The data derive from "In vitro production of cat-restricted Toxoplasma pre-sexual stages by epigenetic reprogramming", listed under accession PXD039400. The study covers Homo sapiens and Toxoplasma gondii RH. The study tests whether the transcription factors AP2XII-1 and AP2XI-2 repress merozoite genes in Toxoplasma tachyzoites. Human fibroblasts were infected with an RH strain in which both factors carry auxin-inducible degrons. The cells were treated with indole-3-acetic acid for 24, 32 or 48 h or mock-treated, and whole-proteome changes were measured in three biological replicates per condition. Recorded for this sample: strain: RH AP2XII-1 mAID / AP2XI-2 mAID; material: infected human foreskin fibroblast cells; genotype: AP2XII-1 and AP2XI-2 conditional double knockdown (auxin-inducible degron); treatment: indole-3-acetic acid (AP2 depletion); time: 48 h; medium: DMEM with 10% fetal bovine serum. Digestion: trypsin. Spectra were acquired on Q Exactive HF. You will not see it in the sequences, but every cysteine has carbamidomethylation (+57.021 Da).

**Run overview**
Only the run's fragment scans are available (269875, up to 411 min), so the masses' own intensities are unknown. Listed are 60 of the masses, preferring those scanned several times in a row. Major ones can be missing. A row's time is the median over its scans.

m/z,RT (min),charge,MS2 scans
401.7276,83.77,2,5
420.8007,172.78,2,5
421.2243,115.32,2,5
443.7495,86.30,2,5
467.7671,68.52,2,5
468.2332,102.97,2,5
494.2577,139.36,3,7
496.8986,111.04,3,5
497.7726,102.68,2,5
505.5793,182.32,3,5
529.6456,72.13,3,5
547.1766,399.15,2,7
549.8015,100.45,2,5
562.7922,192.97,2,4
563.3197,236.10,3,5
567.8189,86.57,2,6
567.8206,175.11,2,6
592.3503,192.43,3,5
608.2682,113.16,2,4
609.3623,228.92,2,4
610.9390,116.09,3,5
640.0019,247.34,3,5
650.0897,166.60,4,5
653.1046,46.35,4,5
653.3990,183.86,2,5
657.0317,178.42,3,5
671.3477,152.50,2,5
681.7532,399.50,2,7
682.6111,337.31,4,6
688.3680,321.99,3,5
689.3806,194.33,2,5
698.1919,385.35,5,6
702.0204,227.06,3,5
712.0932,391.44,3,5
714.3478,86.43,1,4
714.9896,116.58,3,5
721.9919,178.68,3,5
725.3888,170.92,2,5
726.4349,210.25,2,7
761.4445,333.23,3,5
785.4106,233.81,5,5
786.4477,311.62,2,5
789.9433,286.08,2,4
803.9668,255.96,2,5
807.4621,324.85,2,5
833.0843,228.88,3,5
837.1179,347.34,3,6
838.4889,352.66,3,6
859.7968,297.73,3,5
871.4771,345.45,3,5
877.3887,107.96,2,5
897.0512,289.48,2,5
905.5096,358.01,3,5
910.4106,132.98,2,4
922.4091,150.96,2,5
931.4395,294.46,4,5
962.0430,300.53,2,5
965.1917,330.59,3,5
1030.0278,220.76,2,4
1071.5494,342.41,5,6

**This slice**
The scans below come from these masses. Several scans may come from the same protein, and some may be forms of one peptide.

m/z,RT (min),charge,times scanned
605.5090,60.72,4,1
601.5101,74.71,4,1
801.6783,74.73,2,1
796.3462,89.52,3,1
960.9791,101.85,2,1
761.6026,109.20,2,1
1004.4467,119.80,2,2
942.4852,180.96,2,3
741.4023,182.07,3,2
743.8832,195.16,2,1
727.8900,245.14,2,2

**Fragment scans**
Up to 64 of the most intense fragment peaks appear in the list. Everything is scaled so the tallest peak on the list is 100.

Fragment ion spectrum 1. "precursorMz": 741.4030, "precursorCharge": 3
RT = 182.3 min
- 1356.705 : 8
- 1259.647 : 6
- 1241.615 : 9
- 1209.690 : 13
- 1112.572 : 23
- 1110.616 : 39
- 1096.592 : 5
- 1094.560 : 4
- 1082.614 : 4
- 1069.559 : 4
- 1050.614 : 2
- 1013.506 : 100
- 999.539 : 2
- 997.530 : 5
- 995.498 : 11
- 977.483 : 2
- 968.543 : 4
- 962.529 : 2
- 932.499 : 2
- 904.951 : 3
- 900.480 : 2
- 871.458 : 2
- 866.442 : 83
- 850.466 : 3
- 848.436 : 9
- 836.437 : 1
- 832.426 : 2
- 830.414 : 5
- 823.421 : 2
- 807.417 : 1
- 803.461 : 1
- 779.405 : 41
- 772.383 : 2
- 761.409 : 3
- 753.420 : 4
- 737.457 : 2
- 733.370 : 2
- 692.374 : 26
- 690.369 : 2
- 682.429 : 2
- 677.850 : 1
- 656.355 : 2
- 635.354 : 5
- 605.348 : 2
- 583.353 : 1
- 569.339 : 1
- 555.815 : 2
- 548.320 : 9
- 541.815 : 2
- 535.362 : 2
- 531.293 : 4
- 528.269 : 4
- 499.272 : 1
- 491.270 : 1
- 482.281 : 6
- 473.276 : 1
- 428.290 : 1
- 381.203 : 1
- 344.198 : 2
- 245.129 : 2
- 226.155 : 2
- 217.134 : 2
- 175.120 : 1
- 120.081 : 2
Candidate sequences:
#1 LPKPVTTEPFVFSSGSPYIR 99%
Annotation:
- 1356.705 : 8 y(12)
- 1259.647 : 6 y(11)
- 1241.615 : 9 unassigned
- 1209.690 : 13 b(11)
- 1112.572 : 23 y(10)
- 1110.616 : 39 b(10)
- 1096.592 : 5 unassigned
- 1094.560 : 4 y(10)-18
- 1082.614 : 4 unassigned
- 1069.559 : 4 unassigned
- 1050.614 : 2 unassigned
- 1013.506 : 100 y(9)
- 999.539 : 2 unassigned
- 997.530 : 5 y(18)-18^2
- 995.498 : 11 y(9)-18
- 977.483 : 2 unassigned
- 968.543 : 4 unassigned
- 962.529 : 2 unassigned
- 932.499 : 2 unassigned
- 904.951 : 3 unassigned
- 900.480 : 2 unassigned
- 871.458 : 2 unassigned
- 866.442 : 83 y(8)
- 850.466 : 3 unassigned
- 848.436 : 9 y(8)-18
- 836.437 : 1 unassigned
- 832.426 : 2 unassigned
- 830.414 : 5 unassigned
- 823.421 : 2 unassigned
- 807.417 : 1 unassigned
- 803.461 : 1 unassigned
- 779.405 : 41 y(7)
- 772.383 : 2 unassigned
- 761.409 : 3 unassigned
- 753.420 : 4 unassigned
- 737.457 : 2 b(7)
- 733.370 : 2 unassigned
- 692.374 : 26 y(6)
- 690.369 : 2 unassigned
- 682.429 : 2 unassigned
- 677.850 : 1 unassigned
- 656.355 : 2 unassigned
- 635.354 : 5 y(5)
- 605.348 : 2 b(11)^2
- 583.353 : 1 unassigned
- 569.339 : 1 unassigned
- 555.815 : 2 b(10)^2
- 548.320 : 9 y(4)
- 541.815 : 2 unassigned
- 535.362 : 2 b(5)
- 531.293 : 4 y(4)-17
- 528.269 : 4 int(PVTTE)
- 499.272 : 1 unassigned
- 491.270 : 1 int(PFVF)
- 482.281 : 6 b(9)^2
- 473.276 : 1 b(9)-18^2
- 428.290 : 1 unassigned
- 381.203 : 1 y(7)-18^2
- 344.198 : 2 int(PFV)
- 245.129 : 2 int(PF)
- 226.155 : 2 int(PK)
- 217.134 : 2 int(PF-28)
- 175.120 : 1 y(1)
- 120.081 : 2 F immonium

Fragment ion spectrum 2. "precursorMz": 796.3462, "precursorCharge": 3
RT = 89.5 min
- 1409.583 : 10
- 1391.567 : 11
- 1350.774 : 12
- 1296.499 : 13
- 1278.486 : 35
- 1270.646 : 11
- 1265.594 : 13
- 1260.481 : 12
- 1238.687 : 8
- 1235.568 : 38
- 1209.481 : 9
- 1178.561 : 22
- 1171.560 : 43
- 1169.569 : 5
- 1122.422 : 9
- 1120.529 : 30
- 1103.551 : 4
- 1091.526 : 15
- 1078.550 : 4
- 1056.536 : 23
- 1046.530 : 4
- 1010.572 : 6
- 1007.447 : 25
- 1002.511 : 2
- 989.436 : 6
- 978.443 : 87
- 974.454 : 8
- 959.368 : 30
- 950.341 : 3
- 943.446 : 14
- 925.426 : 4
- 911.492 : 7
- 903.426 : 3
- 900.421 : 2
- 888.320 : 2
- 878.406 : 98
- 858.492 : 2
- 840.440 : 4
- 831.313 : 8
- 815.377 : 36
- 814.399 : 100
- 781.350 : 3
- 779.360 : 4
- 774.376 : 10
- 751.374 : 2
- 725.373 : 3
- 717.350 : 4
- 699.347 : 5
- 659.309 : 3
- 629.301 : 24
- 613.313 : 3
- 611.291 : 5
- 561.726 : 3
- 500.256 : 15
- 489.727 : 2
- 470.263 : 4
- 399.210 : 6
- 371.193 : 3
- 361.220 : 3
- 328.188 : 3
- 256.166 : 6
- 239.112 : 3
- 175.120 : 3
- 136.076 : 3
Candidate sequences:
#1 ATSMDHGMQYSSIYWETSHR 99%
Annotation:
- 1409.583 : 10 b(13)
- 1391.567 : 11 b(13)-18
- 1350.774 : 12 unassigned
- 1296.499 : 13 b(12)
- 1278.486 : 35 b(12)-18
- 1270.646 : 11 unassigned
- 1265.594 : 13 y(10)
- 1260.481 : 12 unassigned
- 1238.687 : 8 unassigned
- 1235.568 : 38 unassigned
- 1209.481 : 9 b(11)
- 1178.561 : 22 y(9)
- 1171.560 : 43 unassigned
- 1169.569 : 5 unassigned
- 1122.422 : 9 b(10)
- 1120.529 : 30 unassigned
- 1103.551 : 4 unassigned
- 1091.526 : 15 y(8)
- 1078.550 : 4 unassigned
- 1056.536 : 23 unassigned
- 1046.530 : 4 unassigned
- 1010.572 : 6 unassigned
- 1007.447 : 25 unassigned
- 1002.511 : 2 unassigned
- 989.436 : 6 unassigned
- 978.443 : 87 y(7)
- 974.454 : 8 unassigned
- 959.368 : 30 b(9)
- 950.341 : 3 unassigned
- 943.446 : 14 unassigned
- 925.426 : 4 unassigned
- 911.492 : 7 unassigned
- 903.426 : 3 unassigned
- 900.421 : 2 unassigned
- 888.320 : 2 unassigned
- 878.406 : 98 unassigned
- 858.492 : 2 unassigned
- 840.440 : 4 unassigned
- 831.313 : 8 b(8)
- 815.377 : 36 y(6)
- 814.399 : 100 unassigned
- 781.350 : 3 unassigned
- 779.360 : 4 unassigned
- 774.376 : 10 unassigned
- 751.374 : 2 unassigned
- 725.373 : 3 unassigned
- 717.350 : 4 unassigned
- 699.347 : 5 unassigned
- 659.309 : 3 unassigned
- 629.301 : 24 y(5)
- 613.313 : 3 unassigned
- 611.291 : 5 y(5)-18
- 561.726 : 3 b(10)^2
- 500.256 : 15 y(4)
- 489.727 : 2 y(7)^2
- 470.263 : 4 unassigned
- 399.210 : 6 y(3)
- 371.193 : 3 unassigned
- 361.220 : 3 unassigned
- 328.188 : 3 unassigned
- 256.166 : 6 unassigned
- 239.112 : 3 unassigned
- 175.120 : 3 y(1)
- 136.076 : 3 Y immonium
Apparently also in the isolation window: AALVDLEPGTM[+15.9949]DSVR, charge 2, m/z 795.40; its peaks: 256.17 = b(3); 361.22 = y(3); 470.26 = b(5); 781.35 = y(7); 878.41 = y(8); 1007.45 = y(9); 1120.53 = y(10)

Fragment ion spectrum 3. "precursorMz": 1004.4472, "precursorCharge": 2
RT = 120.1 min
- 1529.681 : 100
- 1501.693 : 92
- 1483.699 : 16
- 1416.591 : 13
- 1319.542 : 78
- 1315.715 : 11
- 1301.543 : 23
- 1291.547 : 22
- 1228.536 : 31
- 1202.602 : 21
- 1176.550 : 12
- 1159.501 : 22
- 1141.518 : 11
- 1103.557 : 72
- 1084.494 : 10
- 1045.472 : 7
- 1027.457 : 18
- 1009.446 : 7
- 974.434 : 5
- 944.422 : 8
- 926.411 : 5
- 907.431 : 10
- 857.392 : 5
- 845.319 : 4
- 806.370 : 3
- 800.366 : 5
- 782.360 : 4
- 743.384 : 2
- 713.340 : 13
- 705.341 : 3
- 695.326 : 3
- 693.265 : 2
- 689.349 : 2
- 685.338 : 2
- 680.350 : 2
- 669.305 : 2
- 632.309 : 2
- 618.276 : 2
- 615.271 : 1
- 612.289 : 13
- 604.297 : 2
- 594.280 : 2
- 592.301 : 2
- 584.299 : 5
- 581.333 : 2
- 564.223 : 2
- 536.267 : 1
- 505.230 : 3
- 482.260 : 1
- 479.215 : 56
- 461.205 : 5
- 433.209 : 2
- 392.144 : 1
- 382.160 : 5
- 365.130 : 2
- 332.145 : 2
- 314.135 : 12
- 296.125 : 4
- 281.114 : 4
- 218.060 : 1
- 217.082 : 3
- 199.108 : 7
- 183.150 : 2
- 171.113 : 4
Candidate sequences:
#1 AGAGAFHTSGSTGGCPIPTDF 99%
Annotation:
- 1529.681 : 100 b(17)
- 1501.693 : 92 a(17)
- 1483.699 : 16 unassigned
- 1416.591 : 13 b(16)
- 1319.542 : 78 b(15)
- 1315.715 : 11 unassigned
- 1301.543 : 23 b(15)-18
- 1291.547 : 22 a(15)
- 1228.536 : 31 unassigned
- 1202.602 : 21 unassigned
- 1176.550 : 12 unassigned
- 1159.501 : 22 b(14)
- 1141.518 : 11 unassigned
- 1103.557 : 72 unassigned
- 1084.494 : 10 b(13)-18
- 1045.472 : 7 b(12)
- 1027.457 : 18 b(12)-18
- 1009.446 : 7 unassigned
- 974.434 : 5 unassigned
- 944.422 : 8 b(11)
- 926.411 : 5 b(11)-18
- 907.431 : 10 unassigned
- 857.392 : 5 b(10)
- 845.319 : 4 unassigned
- 806.370 : 3 unassigned
- 800.366 : 5 b(9)
- 782.360 : 4 b(9)-18
- 743.384 : 2 unassigned
- 713.340 : 13 b(8)
- 705.341 : 3 unassigned
- 695.326 : 3 b(8)-18
- 693.265 : 2 unassigned
- 689.349 : 2 y(6)
- 685.338 : 2 a(8)
- 680.350 : 2 unassigned
- 669.305 : 2 unassigned
- 632.309 : 2 unassigned
- 618.276 : 2 unassigned
- 615.271 : 1 unassigned
- 612.289 : 13 b(7)
- 604.297 : 2 unassigned
- 594.280 : 2 b(7)-18
- 592.301 : 2 y(5)
- 584.299 : 5 unassigned
- 581.333 : 2 unassigned
- 564.223 : 2 unassigned
- 536.267 : 1 unassigned
- 505.230 : 3 unassigned
- 482.260 : 1 unassigned
- 479.215 : 56 y(4)
- 461.205 : 5 y(4)-18
- 433.209 : 2 unassigned
- 392.144 : 1 unassigned
- 382.160 : 5 y(3)
- 365.130 : 2 unassigned
- 332.145 : 2 unassigned
- 314.135 : 12 int(PTD)
- 296.125 : 4 int(PTD-18)
- 281.114 : 4 y(2)
- 218.060 : 1 int(GC)
- 217.082 : 3 int(TD)
- 199.108 : 7 int(PT)
- 183.150 : 2 unassigned
- 171.113 : 4 int(PT-28)

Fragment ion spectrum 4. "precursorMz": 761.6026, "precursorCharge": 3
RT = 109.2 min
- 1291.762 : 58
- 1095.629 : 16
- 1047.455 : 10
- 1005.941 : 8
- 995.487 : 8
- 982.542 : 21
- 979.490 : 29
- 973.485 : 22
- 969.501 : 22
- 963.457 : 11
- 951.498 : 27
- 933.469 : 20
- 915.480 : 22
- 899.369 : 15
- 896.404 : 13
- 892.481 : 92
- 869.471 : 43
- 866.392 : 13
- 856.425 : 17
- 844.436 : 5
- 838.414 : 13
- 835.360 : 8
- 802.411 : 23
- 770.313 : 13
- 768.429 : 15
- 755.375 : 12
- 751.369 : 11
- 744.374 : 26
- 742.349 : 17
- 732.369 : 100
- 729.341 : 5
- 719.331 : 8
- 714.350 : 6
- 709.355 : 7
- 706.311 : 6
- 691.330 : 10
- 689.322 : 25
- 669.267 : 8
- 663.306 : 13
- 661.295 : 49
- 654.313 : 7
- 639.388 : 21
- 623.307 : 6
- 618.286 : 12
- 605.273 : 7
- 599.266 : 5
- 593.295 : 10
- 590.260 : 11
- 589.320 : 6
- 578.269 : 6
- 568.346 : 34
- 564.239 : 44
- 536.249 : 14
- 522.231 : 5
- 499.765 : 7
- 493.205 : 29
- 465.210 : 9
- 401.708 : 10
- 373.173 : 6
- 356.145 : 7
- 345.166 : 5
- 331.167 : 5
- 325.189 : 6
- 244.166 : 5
Candidate sequences: none found

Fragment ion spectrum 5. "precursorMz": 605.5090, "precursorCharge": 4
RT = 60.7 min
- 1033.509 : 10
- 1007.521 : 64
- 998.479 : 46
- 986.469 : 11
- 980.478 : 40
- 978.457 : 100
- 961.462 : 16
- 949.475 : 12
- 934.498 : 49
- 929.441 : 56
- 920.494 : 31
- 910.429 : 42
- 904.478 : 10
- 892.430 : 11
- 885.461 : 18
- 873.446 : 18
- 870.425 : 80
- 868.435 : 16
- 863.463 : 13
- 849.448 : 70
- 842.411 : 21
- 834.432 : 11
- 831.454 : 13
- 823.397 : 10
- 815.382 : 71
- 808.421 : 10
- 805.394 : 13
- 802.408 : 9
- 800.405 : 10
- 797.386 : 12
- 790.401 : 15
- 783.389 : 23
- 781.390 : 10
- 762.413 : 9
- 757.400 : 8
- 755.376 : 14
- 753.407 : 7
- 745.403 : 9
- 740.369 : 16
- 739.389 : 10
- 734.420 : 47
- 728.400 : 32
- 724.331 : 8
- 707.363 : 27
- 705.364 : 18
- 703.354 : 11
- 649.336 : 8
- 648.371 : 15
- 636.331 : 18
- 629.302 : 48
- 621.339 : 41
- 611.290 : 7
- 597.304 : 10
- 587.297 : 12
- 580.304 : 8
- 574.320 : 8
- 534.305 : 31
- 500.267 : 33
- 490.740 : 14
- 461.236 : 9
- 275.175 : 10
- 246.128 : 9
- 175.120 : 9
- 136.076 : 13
Relative to scan 2, the neutral mass is about 31.99 Da heavier. The peaks in common include scan 2's y(1), y(4), y(5), y(6) and y(7).
Candidate sequences:
#1 ATSM[+15.9949]DHGM[+15.9949]QYSSIYWETSHR 90%
Annotation:
- 1033.509 : 10 unassigned
- 1007.521 : 64 unassigned
- 998.479 : 46 unassigned
- 986.469 : 11 unassigned
- 980.478 : 40 unassigned
- 978.457 : 100 y(7)
- 961.462 : 16 unassigned
- 949.475 : 12 unassigned
- 934.498 : 49 unassigned
- 929.441 : 56 unassigned
- 920.494 : 31 unassigned
- 910.429 : 42 unassigned
- 904.478 : 10 unassigned
- 892.430 : 11 unassigned
- 885.461 : 18 unassigned
- 873.446 : 18 unassigned
- 870.425 : 80 unassigned
- 868.435 : 16 unassigned
- 863.463 : 13 unassigned
- 849.448 : 70 unassigned
- 842.411 : 21 unassigned
- 834.432 : 11 unassigned
- 831.454 : 13 unassigned
- 823.397 : 10 unassigned
- 815.382 : 71 y(6)
- 808.421 : 10 unassigned
- 805.394 : 13 unassigned
- 802.408 : 9 unassigned
- 800.405 : 10 unassigned
- 797.386 : 12 unassigned
- 790.401 : 15 unassigned
- 783.389 : 23 unassigned
- 781.390 : 10 unassigned
- 762.413 : 9 unassigned
- 757.400 : 8 unassigned
- 755.376 : 14 unassigned
- 753.407 : 7 unassigned
- 745.403 : 9 unassigned
- 740.369 : 16 unassigned
- 739.389 : 10 unassigned
- 734.420 : 47 unassigned
- 728.400 : 32 unassigned
- 724.331 : 8 unassigned
- 707.363 : 27 unassigned
- 705.364 : 18 unassigned
- 703.354 : 11 unassigned
- 649.336 : 8 unassigned
- 648.371 : 15 unassigned
- 636.331 : 18 unassigned
- 629.302 : 48 y(5)
- 621.339 : 41 unassigned
- 611.290 : 7 y(5)-18
- 597.304 : 10 unassigned
- 587.297 : 12 unassigned
- 580.304 : 8 unassigned
- 574.320 : 8 unassigned
- 534.305 : 31 unassigned
- 500.267 : 33 y(4)
- 490.740 : 14 unassigned
- 461.236 : 9 unassigned
- 275.175 : 10 unassigned
- 246.128 : 9 unassigned
- 175.120 : 9 y(1)
- 136.076 : 13 Y immonium

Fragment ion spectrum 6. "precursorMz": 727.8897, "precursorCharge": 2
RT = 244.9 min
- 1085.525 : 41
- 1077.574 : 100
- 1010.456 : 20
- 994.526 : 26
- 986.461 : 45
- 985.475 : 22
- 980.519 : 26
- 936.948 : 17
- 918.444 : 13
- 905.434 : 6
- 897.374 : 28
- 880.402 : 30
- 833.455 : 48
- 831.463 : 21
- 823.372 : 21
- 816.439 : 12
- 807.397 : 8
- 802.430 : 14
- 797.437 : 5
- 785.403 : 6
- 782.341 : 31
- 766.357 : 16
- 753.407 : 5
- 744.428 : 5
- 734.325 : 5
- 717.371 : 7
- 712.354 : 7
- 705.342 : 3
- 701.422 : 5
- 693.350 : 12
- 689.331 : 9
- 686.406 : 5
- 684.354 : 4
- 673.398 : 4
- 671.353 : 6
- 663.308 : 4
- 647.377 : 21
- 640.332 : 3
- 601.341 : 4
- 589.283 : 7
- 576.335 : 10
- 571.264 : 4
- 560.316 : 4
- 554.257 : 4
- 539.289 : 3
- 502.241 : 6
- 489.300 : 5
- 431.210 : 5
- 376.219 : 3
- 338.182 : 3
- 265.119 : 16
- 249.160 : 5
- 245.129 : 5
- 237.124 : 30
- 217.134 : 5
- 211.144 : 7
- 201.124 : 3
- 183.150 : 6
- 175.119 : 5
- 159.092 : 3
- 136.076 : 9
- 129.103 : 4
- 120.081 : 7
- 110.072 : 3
Candidate sequences:
#1 TYLPFWASLTQK 99%
Annotation:
- 1085.525 : 41 unassigned
- 1077.574 : 100 y(9)
- 1010.456 : 20 unassigned
- 994.526 : 26 unassigned
- 986.461 : 45 unassigned
- 985.475 : 22 unassigned
- 980.519 : 26 y(8)
- 936.948 : 17 unassigned
- 918.444 : 13 unassigned
- 905.434 : 6 unassigned
- 897.374 : 28 unassigned
- 880.402 : 30 unassigned
- 833.455 : 48 y(7)
- 831.463 : 21 unassigned
- 823.372 : 21 unassigned
- 816.439 : 12 unassigned
- 807.397 : 8 unassigned
- 802.430 : 14 unassigned
- 797.437 : 5 unassigned
- 785.403 : 6 unassigned
- 782.341 : 31 unassigned
- 766.357 : 16 unassigned
- 753.407 : 5 unassigned
- 744.428 : 5 unassigned
- 734.325 : 5 unassigned
- 717.371 : 7 unassigned
- 712.354 : 7 unassigned
- 705.342 : 3 unassigned
- 701.422 : 5 unassigned
- 693.350 : 12 unassigned
- 689.331 : 9 unassigned
- 686.406 : 5 unassigned
- 684.354 : 4 unassigned
- 673.398 : 4 unassigned
- 671.353 : 6 unassigned
- 663.308 : 4 unassigned
- 647.377 : 21 y(6)
- 640.332 : 3 unassigned
- 601.341 : 4 unassigned
- 589.283 : 7 unassigned
- 576.335 : 10 y(5)
- 571.264 : 4 unassigned
- 560.316 : 4 unassigned
- 554.257 : 4 unassigned
- 539.289 : 3 y(9)^2
- 502.241 : 6 int(PFWA)
- 489.300 : 5 y(4)
- 431.210 : 5 int(PFW)
- 376.219 : 3 y(3)
- 338.182 : 3 unassigned
- 265.119 : 16 b(2)
- 249.160 : 5 unassigned
- 245.129 : 5 unassigned
- 237.124 : 30 a(2)
- 217.134 : 5 unassigned
- 211.144 : 7 unassigned
- 201.124 : 3 unassigned
- 183.150 : 6 unassigned
- 175.119 : 5 unassigned
- 159.092 : 3 W immonium
- 136.076 : 9 Y immonium
- 129.103 : 4 y(1)-18
- 120.081 : 7 F immonium
- 110.072 : 3 unassigned

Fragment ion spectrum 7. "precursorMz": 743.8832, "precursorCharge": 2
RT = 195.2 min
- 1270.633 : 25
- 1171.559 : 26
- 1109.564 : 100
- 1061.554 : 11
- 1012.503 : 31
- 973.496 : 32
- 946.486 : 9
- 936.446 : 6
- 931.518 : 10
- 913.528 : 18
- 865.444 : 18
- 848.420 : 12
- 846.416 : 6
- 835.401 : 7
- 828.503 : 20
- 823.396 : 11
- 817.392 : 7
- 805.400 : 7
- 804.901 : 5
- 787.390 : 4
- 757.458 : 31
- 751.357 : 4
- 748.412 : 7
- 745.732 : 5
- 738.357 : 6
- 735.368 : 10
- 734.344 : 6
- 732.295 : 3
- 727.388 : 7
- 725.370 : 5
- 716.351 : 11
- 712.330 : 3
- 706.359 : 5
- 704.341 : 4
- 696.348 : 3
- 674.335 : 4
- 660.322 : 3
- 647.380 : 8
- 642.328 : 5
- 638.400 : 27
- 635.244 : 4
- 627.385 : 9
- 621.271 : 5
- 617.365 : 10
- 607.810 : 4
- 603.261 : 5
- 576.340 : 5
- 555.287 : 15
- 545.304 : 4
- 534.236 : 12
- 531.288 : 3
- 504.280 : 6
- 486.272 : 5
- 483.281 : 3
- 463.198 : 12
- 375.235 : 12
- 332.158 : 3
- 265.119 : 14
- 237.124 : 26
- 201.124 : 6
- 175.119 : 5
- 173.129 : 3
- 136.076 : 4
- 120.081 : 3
Relative to scan 6, this peptide measures about 31.99 Da heavier. Recurring here: that scan's b(2), y(5) and y(6). Shifted by that mass, divided by the ion's charge: that scan's y(7) to 865.44, y(8) to 1012.50, y(9) to 1109.56, y(9)^2 to 555.29.
Candidate sequences:
#1 TYLPFW[+31.9898]ASLTQK 90%
Annotation:
- 1270.633 : 25 unassigned
- 1171.559 : 26 unassigned
- 1109.564 : 100 y(9)
- 1061.554 : 11 unassigned
- 1012.503 : 31 y(8)
- 973.496 : 32 unassigned
- 946.486 : 9 unassigned
- 936.446 : 6 unassigned
- 931.518 : 10 unassigned
- 913.528 : 18 unassigned
- 865.444 : 18 y(7)
- 848.420 : 12 y(7)-17
- 846.416 : 6 unassigned
- 835.401 : 7 unassigned
- 828.503 : 20 unassigned
- 823.396 : 11 unassigned
- 817.392 : 7 unassigned
- 805.400 : 7 unassigned
- 804.901 : 5 unassigned
- 787.390 : 4 unassigned
- 757.458 : 31 unassigned
- 751.357 : 4 unassigned
- 748.412 : 7 unassigned
- 745.732 : 5 unassigned
- 738.357 : 6 unassigned
- 735.368 : 10 precursor-17^2
- 734.344 : 6 unassigned
- 732.295 : 3 unassigned
- 727.388 : 7 unassigned
- 725.370 : 5 unassigned
- 716.351 : 11 unassigned
- 712.330 : 3 unassigned
- 706.359 : 5 unassigned
- 704.341 : 4 unassigned
- 696.348 : 3 unassigned
- 674.335 : 4 unassigned
- 660.322 : 3 unassigned
- 647.380 : 8 y(6)
- 642.328 : 5 unassigned
- 638.400 : 27 unassigned
- 635.244 : 4 unassigned
- 627.385 : 9 unassigned
- 621.271 : 5 int(PFW[+31.9898]AS)
- 617.365 : 10 unassigned
- 607.810 : 4 unassigned
- 603.261 : 5 unassigned
- 576.340 : 5 y(5)
- 555.287 : 15 y(9)^2
- 545.304 : 4 unassigned
- 534.236 : 12 int(PFW[+31.9898]A)
- 531.288 : 3 unassigned
- 504.280 : 6 unassigned
- 486.272 : 5 unassigned
- 483.281 : 3 unassigned
- 463.198 : 12 int(PFW[+31.9898])
- 375.235 : 12 unassigned
- 332.158 : 3 unassigned
- 265.119 : 14 b(2)
- 237.124 : 26 a(2)
- 201.124 : 6 unassigned
- 175.119 : 5 unassigned
- 173.129 : 3 unassigned
- 136.076 : 4 Y immonium
- 120.081 : 3 F immonium

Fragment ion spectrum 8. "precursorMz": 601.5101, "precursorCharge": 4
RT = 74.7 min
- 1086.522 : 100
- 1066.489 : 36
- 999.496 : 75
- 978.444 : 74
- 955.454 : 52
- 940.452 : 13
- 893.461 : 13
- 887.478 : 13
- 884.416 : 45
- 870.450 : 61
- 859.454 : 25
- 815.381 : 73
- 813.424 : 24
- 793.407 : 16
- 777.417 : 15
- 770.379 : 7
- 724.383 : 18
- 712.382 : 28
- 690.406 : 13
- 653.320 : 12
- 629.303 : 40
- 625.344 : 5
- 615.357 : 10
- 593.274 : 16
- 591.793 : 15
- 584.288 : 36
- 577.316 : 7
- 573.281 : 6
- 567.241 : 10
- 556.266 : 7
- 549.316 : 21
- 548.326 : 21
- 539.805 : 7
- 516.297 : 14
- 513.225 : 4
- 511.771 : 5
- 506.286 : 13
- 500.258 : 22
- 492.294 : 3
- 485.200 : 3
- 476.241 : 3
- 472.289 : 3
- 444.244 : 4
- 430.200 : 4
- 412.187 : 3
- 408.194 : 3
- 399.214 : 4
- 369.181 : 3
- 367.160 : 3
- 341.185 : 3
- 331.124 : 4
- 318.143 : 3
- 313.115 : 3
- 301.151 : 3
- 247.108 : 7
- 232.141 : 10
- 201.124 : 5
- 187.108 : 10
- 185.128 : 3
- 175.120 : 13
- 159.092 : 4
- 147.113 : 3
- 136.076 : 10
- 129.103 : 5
Relative to scan 5, the neutral mass is about 16.00 Da lighter. Shared peaks include scan 5's y(1), y(4), y(5), y(6) and y(7).
Candidate sequences:
#1 ATSMDHGM[+15.9949]QYSSIYWETSHR 50%
#2 ATSM[+15.9949]DHGMQYSSIYWETSHR 40%
Localization is not certain.
Annotation (first sequence):
- 1086.522 : 100 unassigned
- 1066.489 : 36 unassigned
- 999.496 : 75 unassigned
- 978.444 : 74 y(7)
- 955.454 : 52 unassigned
- 940.452 : 13 unassigned
- 893.461 : 13 unassigned
- 887.478 : 13 unassigned
- 884.416 : 45 unassigned
- 870.450 : 61 unassigned
- 859.454 : 25 unassigned
- 815.381 : 73 y(6)
- 813.424 : 24 unassigned
- 793.407 : 16 unassigned
- 777.417 : 15 unassigned
- 770.379 : 7 unassigned
- 724.383 : 18 unassigned
- 712.382 : 28 unassigned
- 690.406 : 13 unassigned
- 653.320 : 12 unassigned
- 629.303 : 40 y(5)
- 625.344 : 5 unassigned
- 615.357 : 10 unassigned
- 593.274 : 16 unassigned
- 591.793 : 15 unassigned
- 584.288 : 36 unassigned
- 577.316 : 7 unassigned
- 573.281 : 6 unassigned
- 567.241 : 10 unassigned
- 556.266 : 7 unassigned
- 549.316 : 21 unassigned
- 548.326 : 21 unassigned
- 539.805 : 7 unassigned
- 516.297 : 14 unassigned
- 513.225 : 4 unassigned
- 511.771 : 5 unassigned
- 506.286 : 13 unassigned
- 500.258 : 22 y(4)
- 492.294 : 3 unassigned
- 485.200 : 3 unassigned
- 476.241 : 3 unassigned
- 472.289 : 3 unassigned
- 444.244 : 4 unassigned
- 430.200 : 4 unassigned
- 412.187 : 3 unassigned
- 408.194 : 3 y(6)^2
- 399.214 : 4 y(3)
- 369.181 : 3 unassigned
- 367.160 : 3 unassigned
- 341.185 : 3 unassigned
- 331.124 : 4 unassigned
- 318.143 : 3 unassigned
- 313.115 : 3 unassigned
- 301.151 : 3 unassigned
- 247.108 : 7 unassigned
- 232.141 : 10 unassigned
- 201.124 : 5 unassigned
- 187.108 : 10 unassigned
- 185.128 : 3 unassigned
- 175.120 : 13 y(1)
- 159.092 : 4 W immonium
- 147.113 : 3 unassigned
- 136.076 : 10 Y immonium
- 129.103 : 5 unassigned
Apparently also in the isolation window: ISEGTYGAVFR, charge 2, m/z 600.31; its peaks: 201.12 = b(2); 492.29 = y(4); 549.32 = y(5); 712.38 = y(6); 813.42 = y(7); 870.45 = y(8); 999.50 = y(9); 1086.52 = y(10)

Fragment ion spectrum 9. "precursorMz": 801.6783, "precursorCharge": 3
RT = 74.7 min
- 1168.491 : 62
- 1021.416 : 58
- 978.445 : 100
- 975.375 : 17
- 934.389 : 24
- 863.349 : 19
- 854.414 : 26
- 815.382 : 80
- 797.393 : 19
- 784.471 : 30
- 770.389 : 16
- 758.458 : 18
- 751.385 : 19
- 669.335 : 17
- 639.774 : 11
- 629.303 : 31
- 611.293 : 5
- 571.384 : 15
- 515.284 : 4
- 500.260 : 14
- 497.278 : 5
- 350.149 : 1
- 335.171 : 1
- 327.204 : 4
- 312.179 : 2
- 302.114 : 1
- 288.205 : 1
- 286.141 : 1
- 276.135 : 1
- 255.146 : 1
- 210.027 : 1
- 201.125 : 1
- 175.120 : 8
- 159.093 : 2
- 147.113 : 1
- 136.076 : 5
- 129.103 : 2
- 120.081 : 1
Compared with scan 5, the neutral mass is about 15.99 Da lighter. Recurring here: scan 5's y(1), y(4), y(5), y(6) and y(7).
Candidate sequences:
#1 ATSM[+15.9949]DHGMQYSSIYWETSHR 65%
#2 ATSMDHGM[+15.9949]QYSSIYWETSHR 25%
Localization is not certain.
Annotation (first sequence):
- 1168.491 : 62 unassigned
- 1021.416 : 58 unassigned
- 978.445 : 100 y(7)
- 975.375 : 17 b(9)
- 934.389 : 24 unassigned
- 863.349 : 19 unassigned
- 854.414 : 26 unassigned
- 815.382 : 80 y(6)
- 797.393 : 19 unassigned
- 784.471 : 30 unassigned
- 770.389 : 16 unassigned
- 758.458 : 18 unassigned
- 751.385 : 19 unassigned
- 669.335 : 17 unassigned
- 639.774 : 11 unassigned
- 629.303 : 31 y(5)
- 611.293 : 5 y(5)-18
- 571.384 : 15 unassigned
- 515.284 : 4 unassigned
- 500.260 : 14 y(4)
- 497.278 : 5 unassigned
- 350.149 : 1 int(YW)
- 335.171 : 1 unassigned
- 327.204 : 4 unassigned
- 312.179 : 2 y(2)
- 302.114 : 1 unassigned
- 288.205 : 1 unassigned
- 286.141 : 1 unassigned
- 276.135 : 1 unassigned
- 255.146 : 1 unassigned
- 210.027 : 1 unassigned
- 201.125 : 1 int(SI)
- 175.120 : 8 y(1)
- 159.093 : 2 W immonium
- 147.113 : 1 unassigned
- 136.076 : 5 Y immonium
- 129.103 : 2 unassigned
- 120.081 : 1 unassigned

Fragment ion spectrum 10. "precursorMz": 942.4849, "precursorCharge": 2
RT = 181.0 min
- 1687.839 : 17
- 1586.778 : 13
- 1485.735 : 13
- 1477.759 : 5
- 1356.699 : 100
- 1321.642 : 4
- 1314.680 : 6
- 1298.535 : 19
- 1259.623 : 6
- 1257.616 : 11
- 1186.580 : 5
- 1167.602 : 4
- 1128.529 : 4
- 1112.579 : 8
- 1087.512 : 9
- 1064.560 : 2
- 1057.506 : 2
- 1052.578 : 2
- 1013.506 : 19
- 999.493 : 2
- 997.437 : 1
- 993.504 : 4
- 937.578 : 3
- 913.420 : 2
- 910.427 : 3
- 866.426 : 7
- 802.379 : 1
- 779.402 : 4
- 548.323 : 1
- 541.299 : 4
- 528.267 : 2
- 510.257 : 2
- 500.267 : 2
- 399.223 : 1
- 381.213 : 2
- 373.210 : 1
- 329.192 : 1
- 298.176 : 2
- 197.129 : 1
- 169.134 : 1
Compared with scan 1, the neutral mass is about 338.23 Da lighter. Recurring here: scan 1's y(4), y(7), y(8), y(9), y(10), y(11) and y(12). Moved by the same mass: that scan's b(5) to 197.13 (b(2) here), b(7) to 399.22 (b(4) here).
Candidate sequences:
#1 PVTTEPFVFSSGSPYIR 99%
Annotation:
- 1687.839 : 17 y(15)
- 1586.778 : 13 y(14)
- 1485.735 : 13 y(13)
- 1477.759 : 5 unassigned
- 1356.699 : 100 y(12)
- 1321.642 : 4 unassigned
- 1314.680 : 6 unassigned
- 1298.535 : 19 unassigned
- 1259.623 : 6 y(11)
- 1257.616 : 11 unassigned
- 1186.580 : 5 unassigned
- 1167.602 : 4 unassigned
- 1128.529 : 4 unassigned
- 1112.579 : 8 y(10)
- 1087.512 : 9 unassigned
- 1064.560 : 2 unassigned
- 1057.506 : 2 unassigned
- 1052.578 : 2 unassigned
- 1013.506 : 19 y(9)
- 999.493 : 2 unassigned
- 997.437 : 1 unassigned
- 993.504 : 4 unassigned
- 937.578 : 3 unassigned
- 913.420 : 2 unassigned
- 910.427 : 3 unassigned
- 866.426 : 7 y(8)
- 802.379 : 1 unassigned
- 779.402 : 4 y(7)
- 548.323 : 1 y(4)
- 541.299 : 4 unassigned
- 528.267 : 2 b(5)
- 510.257 : 2 b(5)-18
- 500.267 : 2 unassigned
- 399.223 : 1 b(4)
- 381.213 : 2 b(4)-18
- 373.210 : 1 unassigned
- 329.192 : 1 unassigned
- 298.176 : 2 b(3)
- 197.129 : 1 b(2)
- 169.134 : 1 a(2)

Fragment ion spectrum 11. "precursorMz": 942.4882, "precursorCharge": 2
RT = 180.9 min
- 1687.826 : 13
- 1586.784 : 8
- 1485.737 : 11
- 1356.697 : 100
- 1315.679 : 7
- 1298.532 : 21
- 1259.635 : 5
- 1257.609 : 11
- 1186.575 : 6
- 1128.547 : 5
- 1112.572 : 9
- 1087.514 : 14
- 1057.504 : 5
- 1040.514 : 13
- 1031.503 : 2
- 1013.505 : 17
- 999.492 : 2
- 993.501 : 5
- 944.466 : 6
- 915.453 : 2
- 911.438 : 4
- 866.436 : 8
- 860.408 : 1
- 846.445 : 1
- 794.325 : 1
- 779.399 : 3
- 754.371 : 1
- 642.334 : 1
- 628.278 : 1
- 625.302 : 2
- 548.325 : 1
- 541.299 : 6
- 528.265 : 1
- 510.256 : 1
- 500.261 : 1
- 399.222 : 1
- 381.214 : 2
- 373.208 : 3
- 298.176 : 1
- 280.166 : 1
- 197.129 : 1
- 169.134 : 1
Same precursor as scan 10 and at about the same time. Recurring here: scan 10's y(8), y(9), y(10), y(11), y(12), y(13), y(14) and y(15).
Candidate sequences:
#1 PVTTEPFVFSSGSPYIR 99%
Annotation:
- 1687.826 : 13 y(15)
- 1586.784 : 8 y(14)
- 1485.737 : 11 y(13)
- 1356.697 : 100 y(12)
- 1315.679 : 7 unassigned
- 1298.532 : 21 unassigned
- 1259.635 : 5 y(11)
- 1257.609 : 11 unassigned
- 1186.575 : 6 unassigned
- 1128.547 : 5 unassigned
- 1112.572 : 9 y(10)
- 1087.514 : 14 unassigned
- 1057.504 : 5 unassigned
- 1040.514 : 13 unassigned
- 1031.503 : 2 unassigned
- 1013.505 : 17 y(9)
- 999.492 : 2 unassigned
- 993.501 : 5 unassigned
- 944.466 : 6 unassigned
- 915.453 : 2 unassigned
- 911.438 : 4 unassigned
- 866.436 : 8 y(8)
- 860.408 : 1 unassigned
- 846.445 : 1 unassigned
- 794.325 : 1 unassigned
- 779.399 : 3 y(7)
- 754.371 : 1 b(7)-18
- 642.334 : 1 unassigned
- 628.278 : 1 unassigned
- 625.302 : 2 unassigned
- 548.325 : 1 y(4)
- 541.299 : 6 unassigned
- 528.265 : 1 b(5)
- 510.256 : 1 b(5)-18
- 500.261 : 1 unassigned
- 399.222 : 1 b(4)
- 381.214 : 2 b(4)-18
- 373.208 : 3 unassigned
- 298.176 : 1 b(3)
- 280.166 : 1 b(3)-18
- 197.129 : 1 b(2)
- 169.134 : 1 a(2)

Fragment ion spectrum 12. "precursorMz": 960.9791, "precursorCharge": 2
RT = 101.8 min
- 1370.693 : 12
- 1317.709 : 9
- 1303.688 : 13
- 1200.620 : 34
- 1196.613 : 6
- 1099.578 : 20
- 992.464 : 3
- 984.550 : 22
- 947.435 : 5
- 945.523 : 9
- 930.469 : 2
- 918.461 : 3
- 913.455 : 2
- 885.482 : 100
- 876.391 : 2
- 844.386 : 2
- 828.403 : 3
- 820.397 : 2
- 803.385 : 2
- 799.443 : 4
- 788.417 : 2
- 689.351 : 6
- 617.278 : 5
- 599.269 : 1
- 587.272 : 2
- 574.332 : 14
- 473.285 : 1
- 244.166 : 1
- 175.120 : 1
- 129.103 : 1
Candidate sequences: no peptide assigned
Part of the spectrum fits: GLLSDSM[+15.9949]TDVPVDTGVAAR, charge 2, m/z 960.48; its peaks: 175.12 = y(1); 473.29 = y(5); 574.33 = y(6); 885.48 = y(9); 984.55 = y(10); 1099.58 = y(11); 1200.62 = y(12)

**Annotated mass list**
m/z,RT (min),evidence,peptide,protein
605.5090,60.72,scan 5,ATSM[+15.9949]DHGM[+15.9949]QYSSIYWETSHR,Uncharacterized protein (B9PQJ7)
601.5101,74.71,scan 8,ATSMDHGM[+15.9949]QYSSIYWETSHR (site uncertain),Uncharacterized protein (B9PQJ7)
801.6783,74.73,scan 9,ATSM[+15.9949]DHGMQYSSIYWETSHR (site uncertain),Uncharacterized protein (B9PQJ7)
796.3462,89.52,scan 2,ATSMDHGMQYSSIYWETSHR,Uncharacterized protein (B9PQJ7)
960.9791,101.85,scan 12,unknown,-
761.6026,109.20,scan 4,unknown,-
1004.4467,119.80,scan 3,AGAGAFHTSGSTGGCPIPTDF,Uncharacterized protein (B9PQJ7)
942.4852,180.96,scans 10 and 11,PVTTEPFVFSSGSPYIR,Uncharacterized protein (B9PQJ7)
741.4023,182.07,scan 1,LPKPVTTEPFVFSSGSPYIR,Uncharacterized protein (B9PQJ7)
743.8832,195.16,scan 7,TYLPFW[+31.9898]ASLTQK,Uncharacterized protein (B9PQJ7)
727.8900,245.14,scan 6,TYLPFWASLTQK,Uncharacterized protein (B9PQJ7)

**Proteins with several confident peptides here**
- Scans 1, 2, 3, 5, 6, 7, 8, 9, 10 and 11: 5 peptides of Uncharacterized protein (TGVEG_218940, B9PQJ7, Toxoplasma gondii). These scans cover residues 163-194, 210-229 and 306-326 of its 326 residues.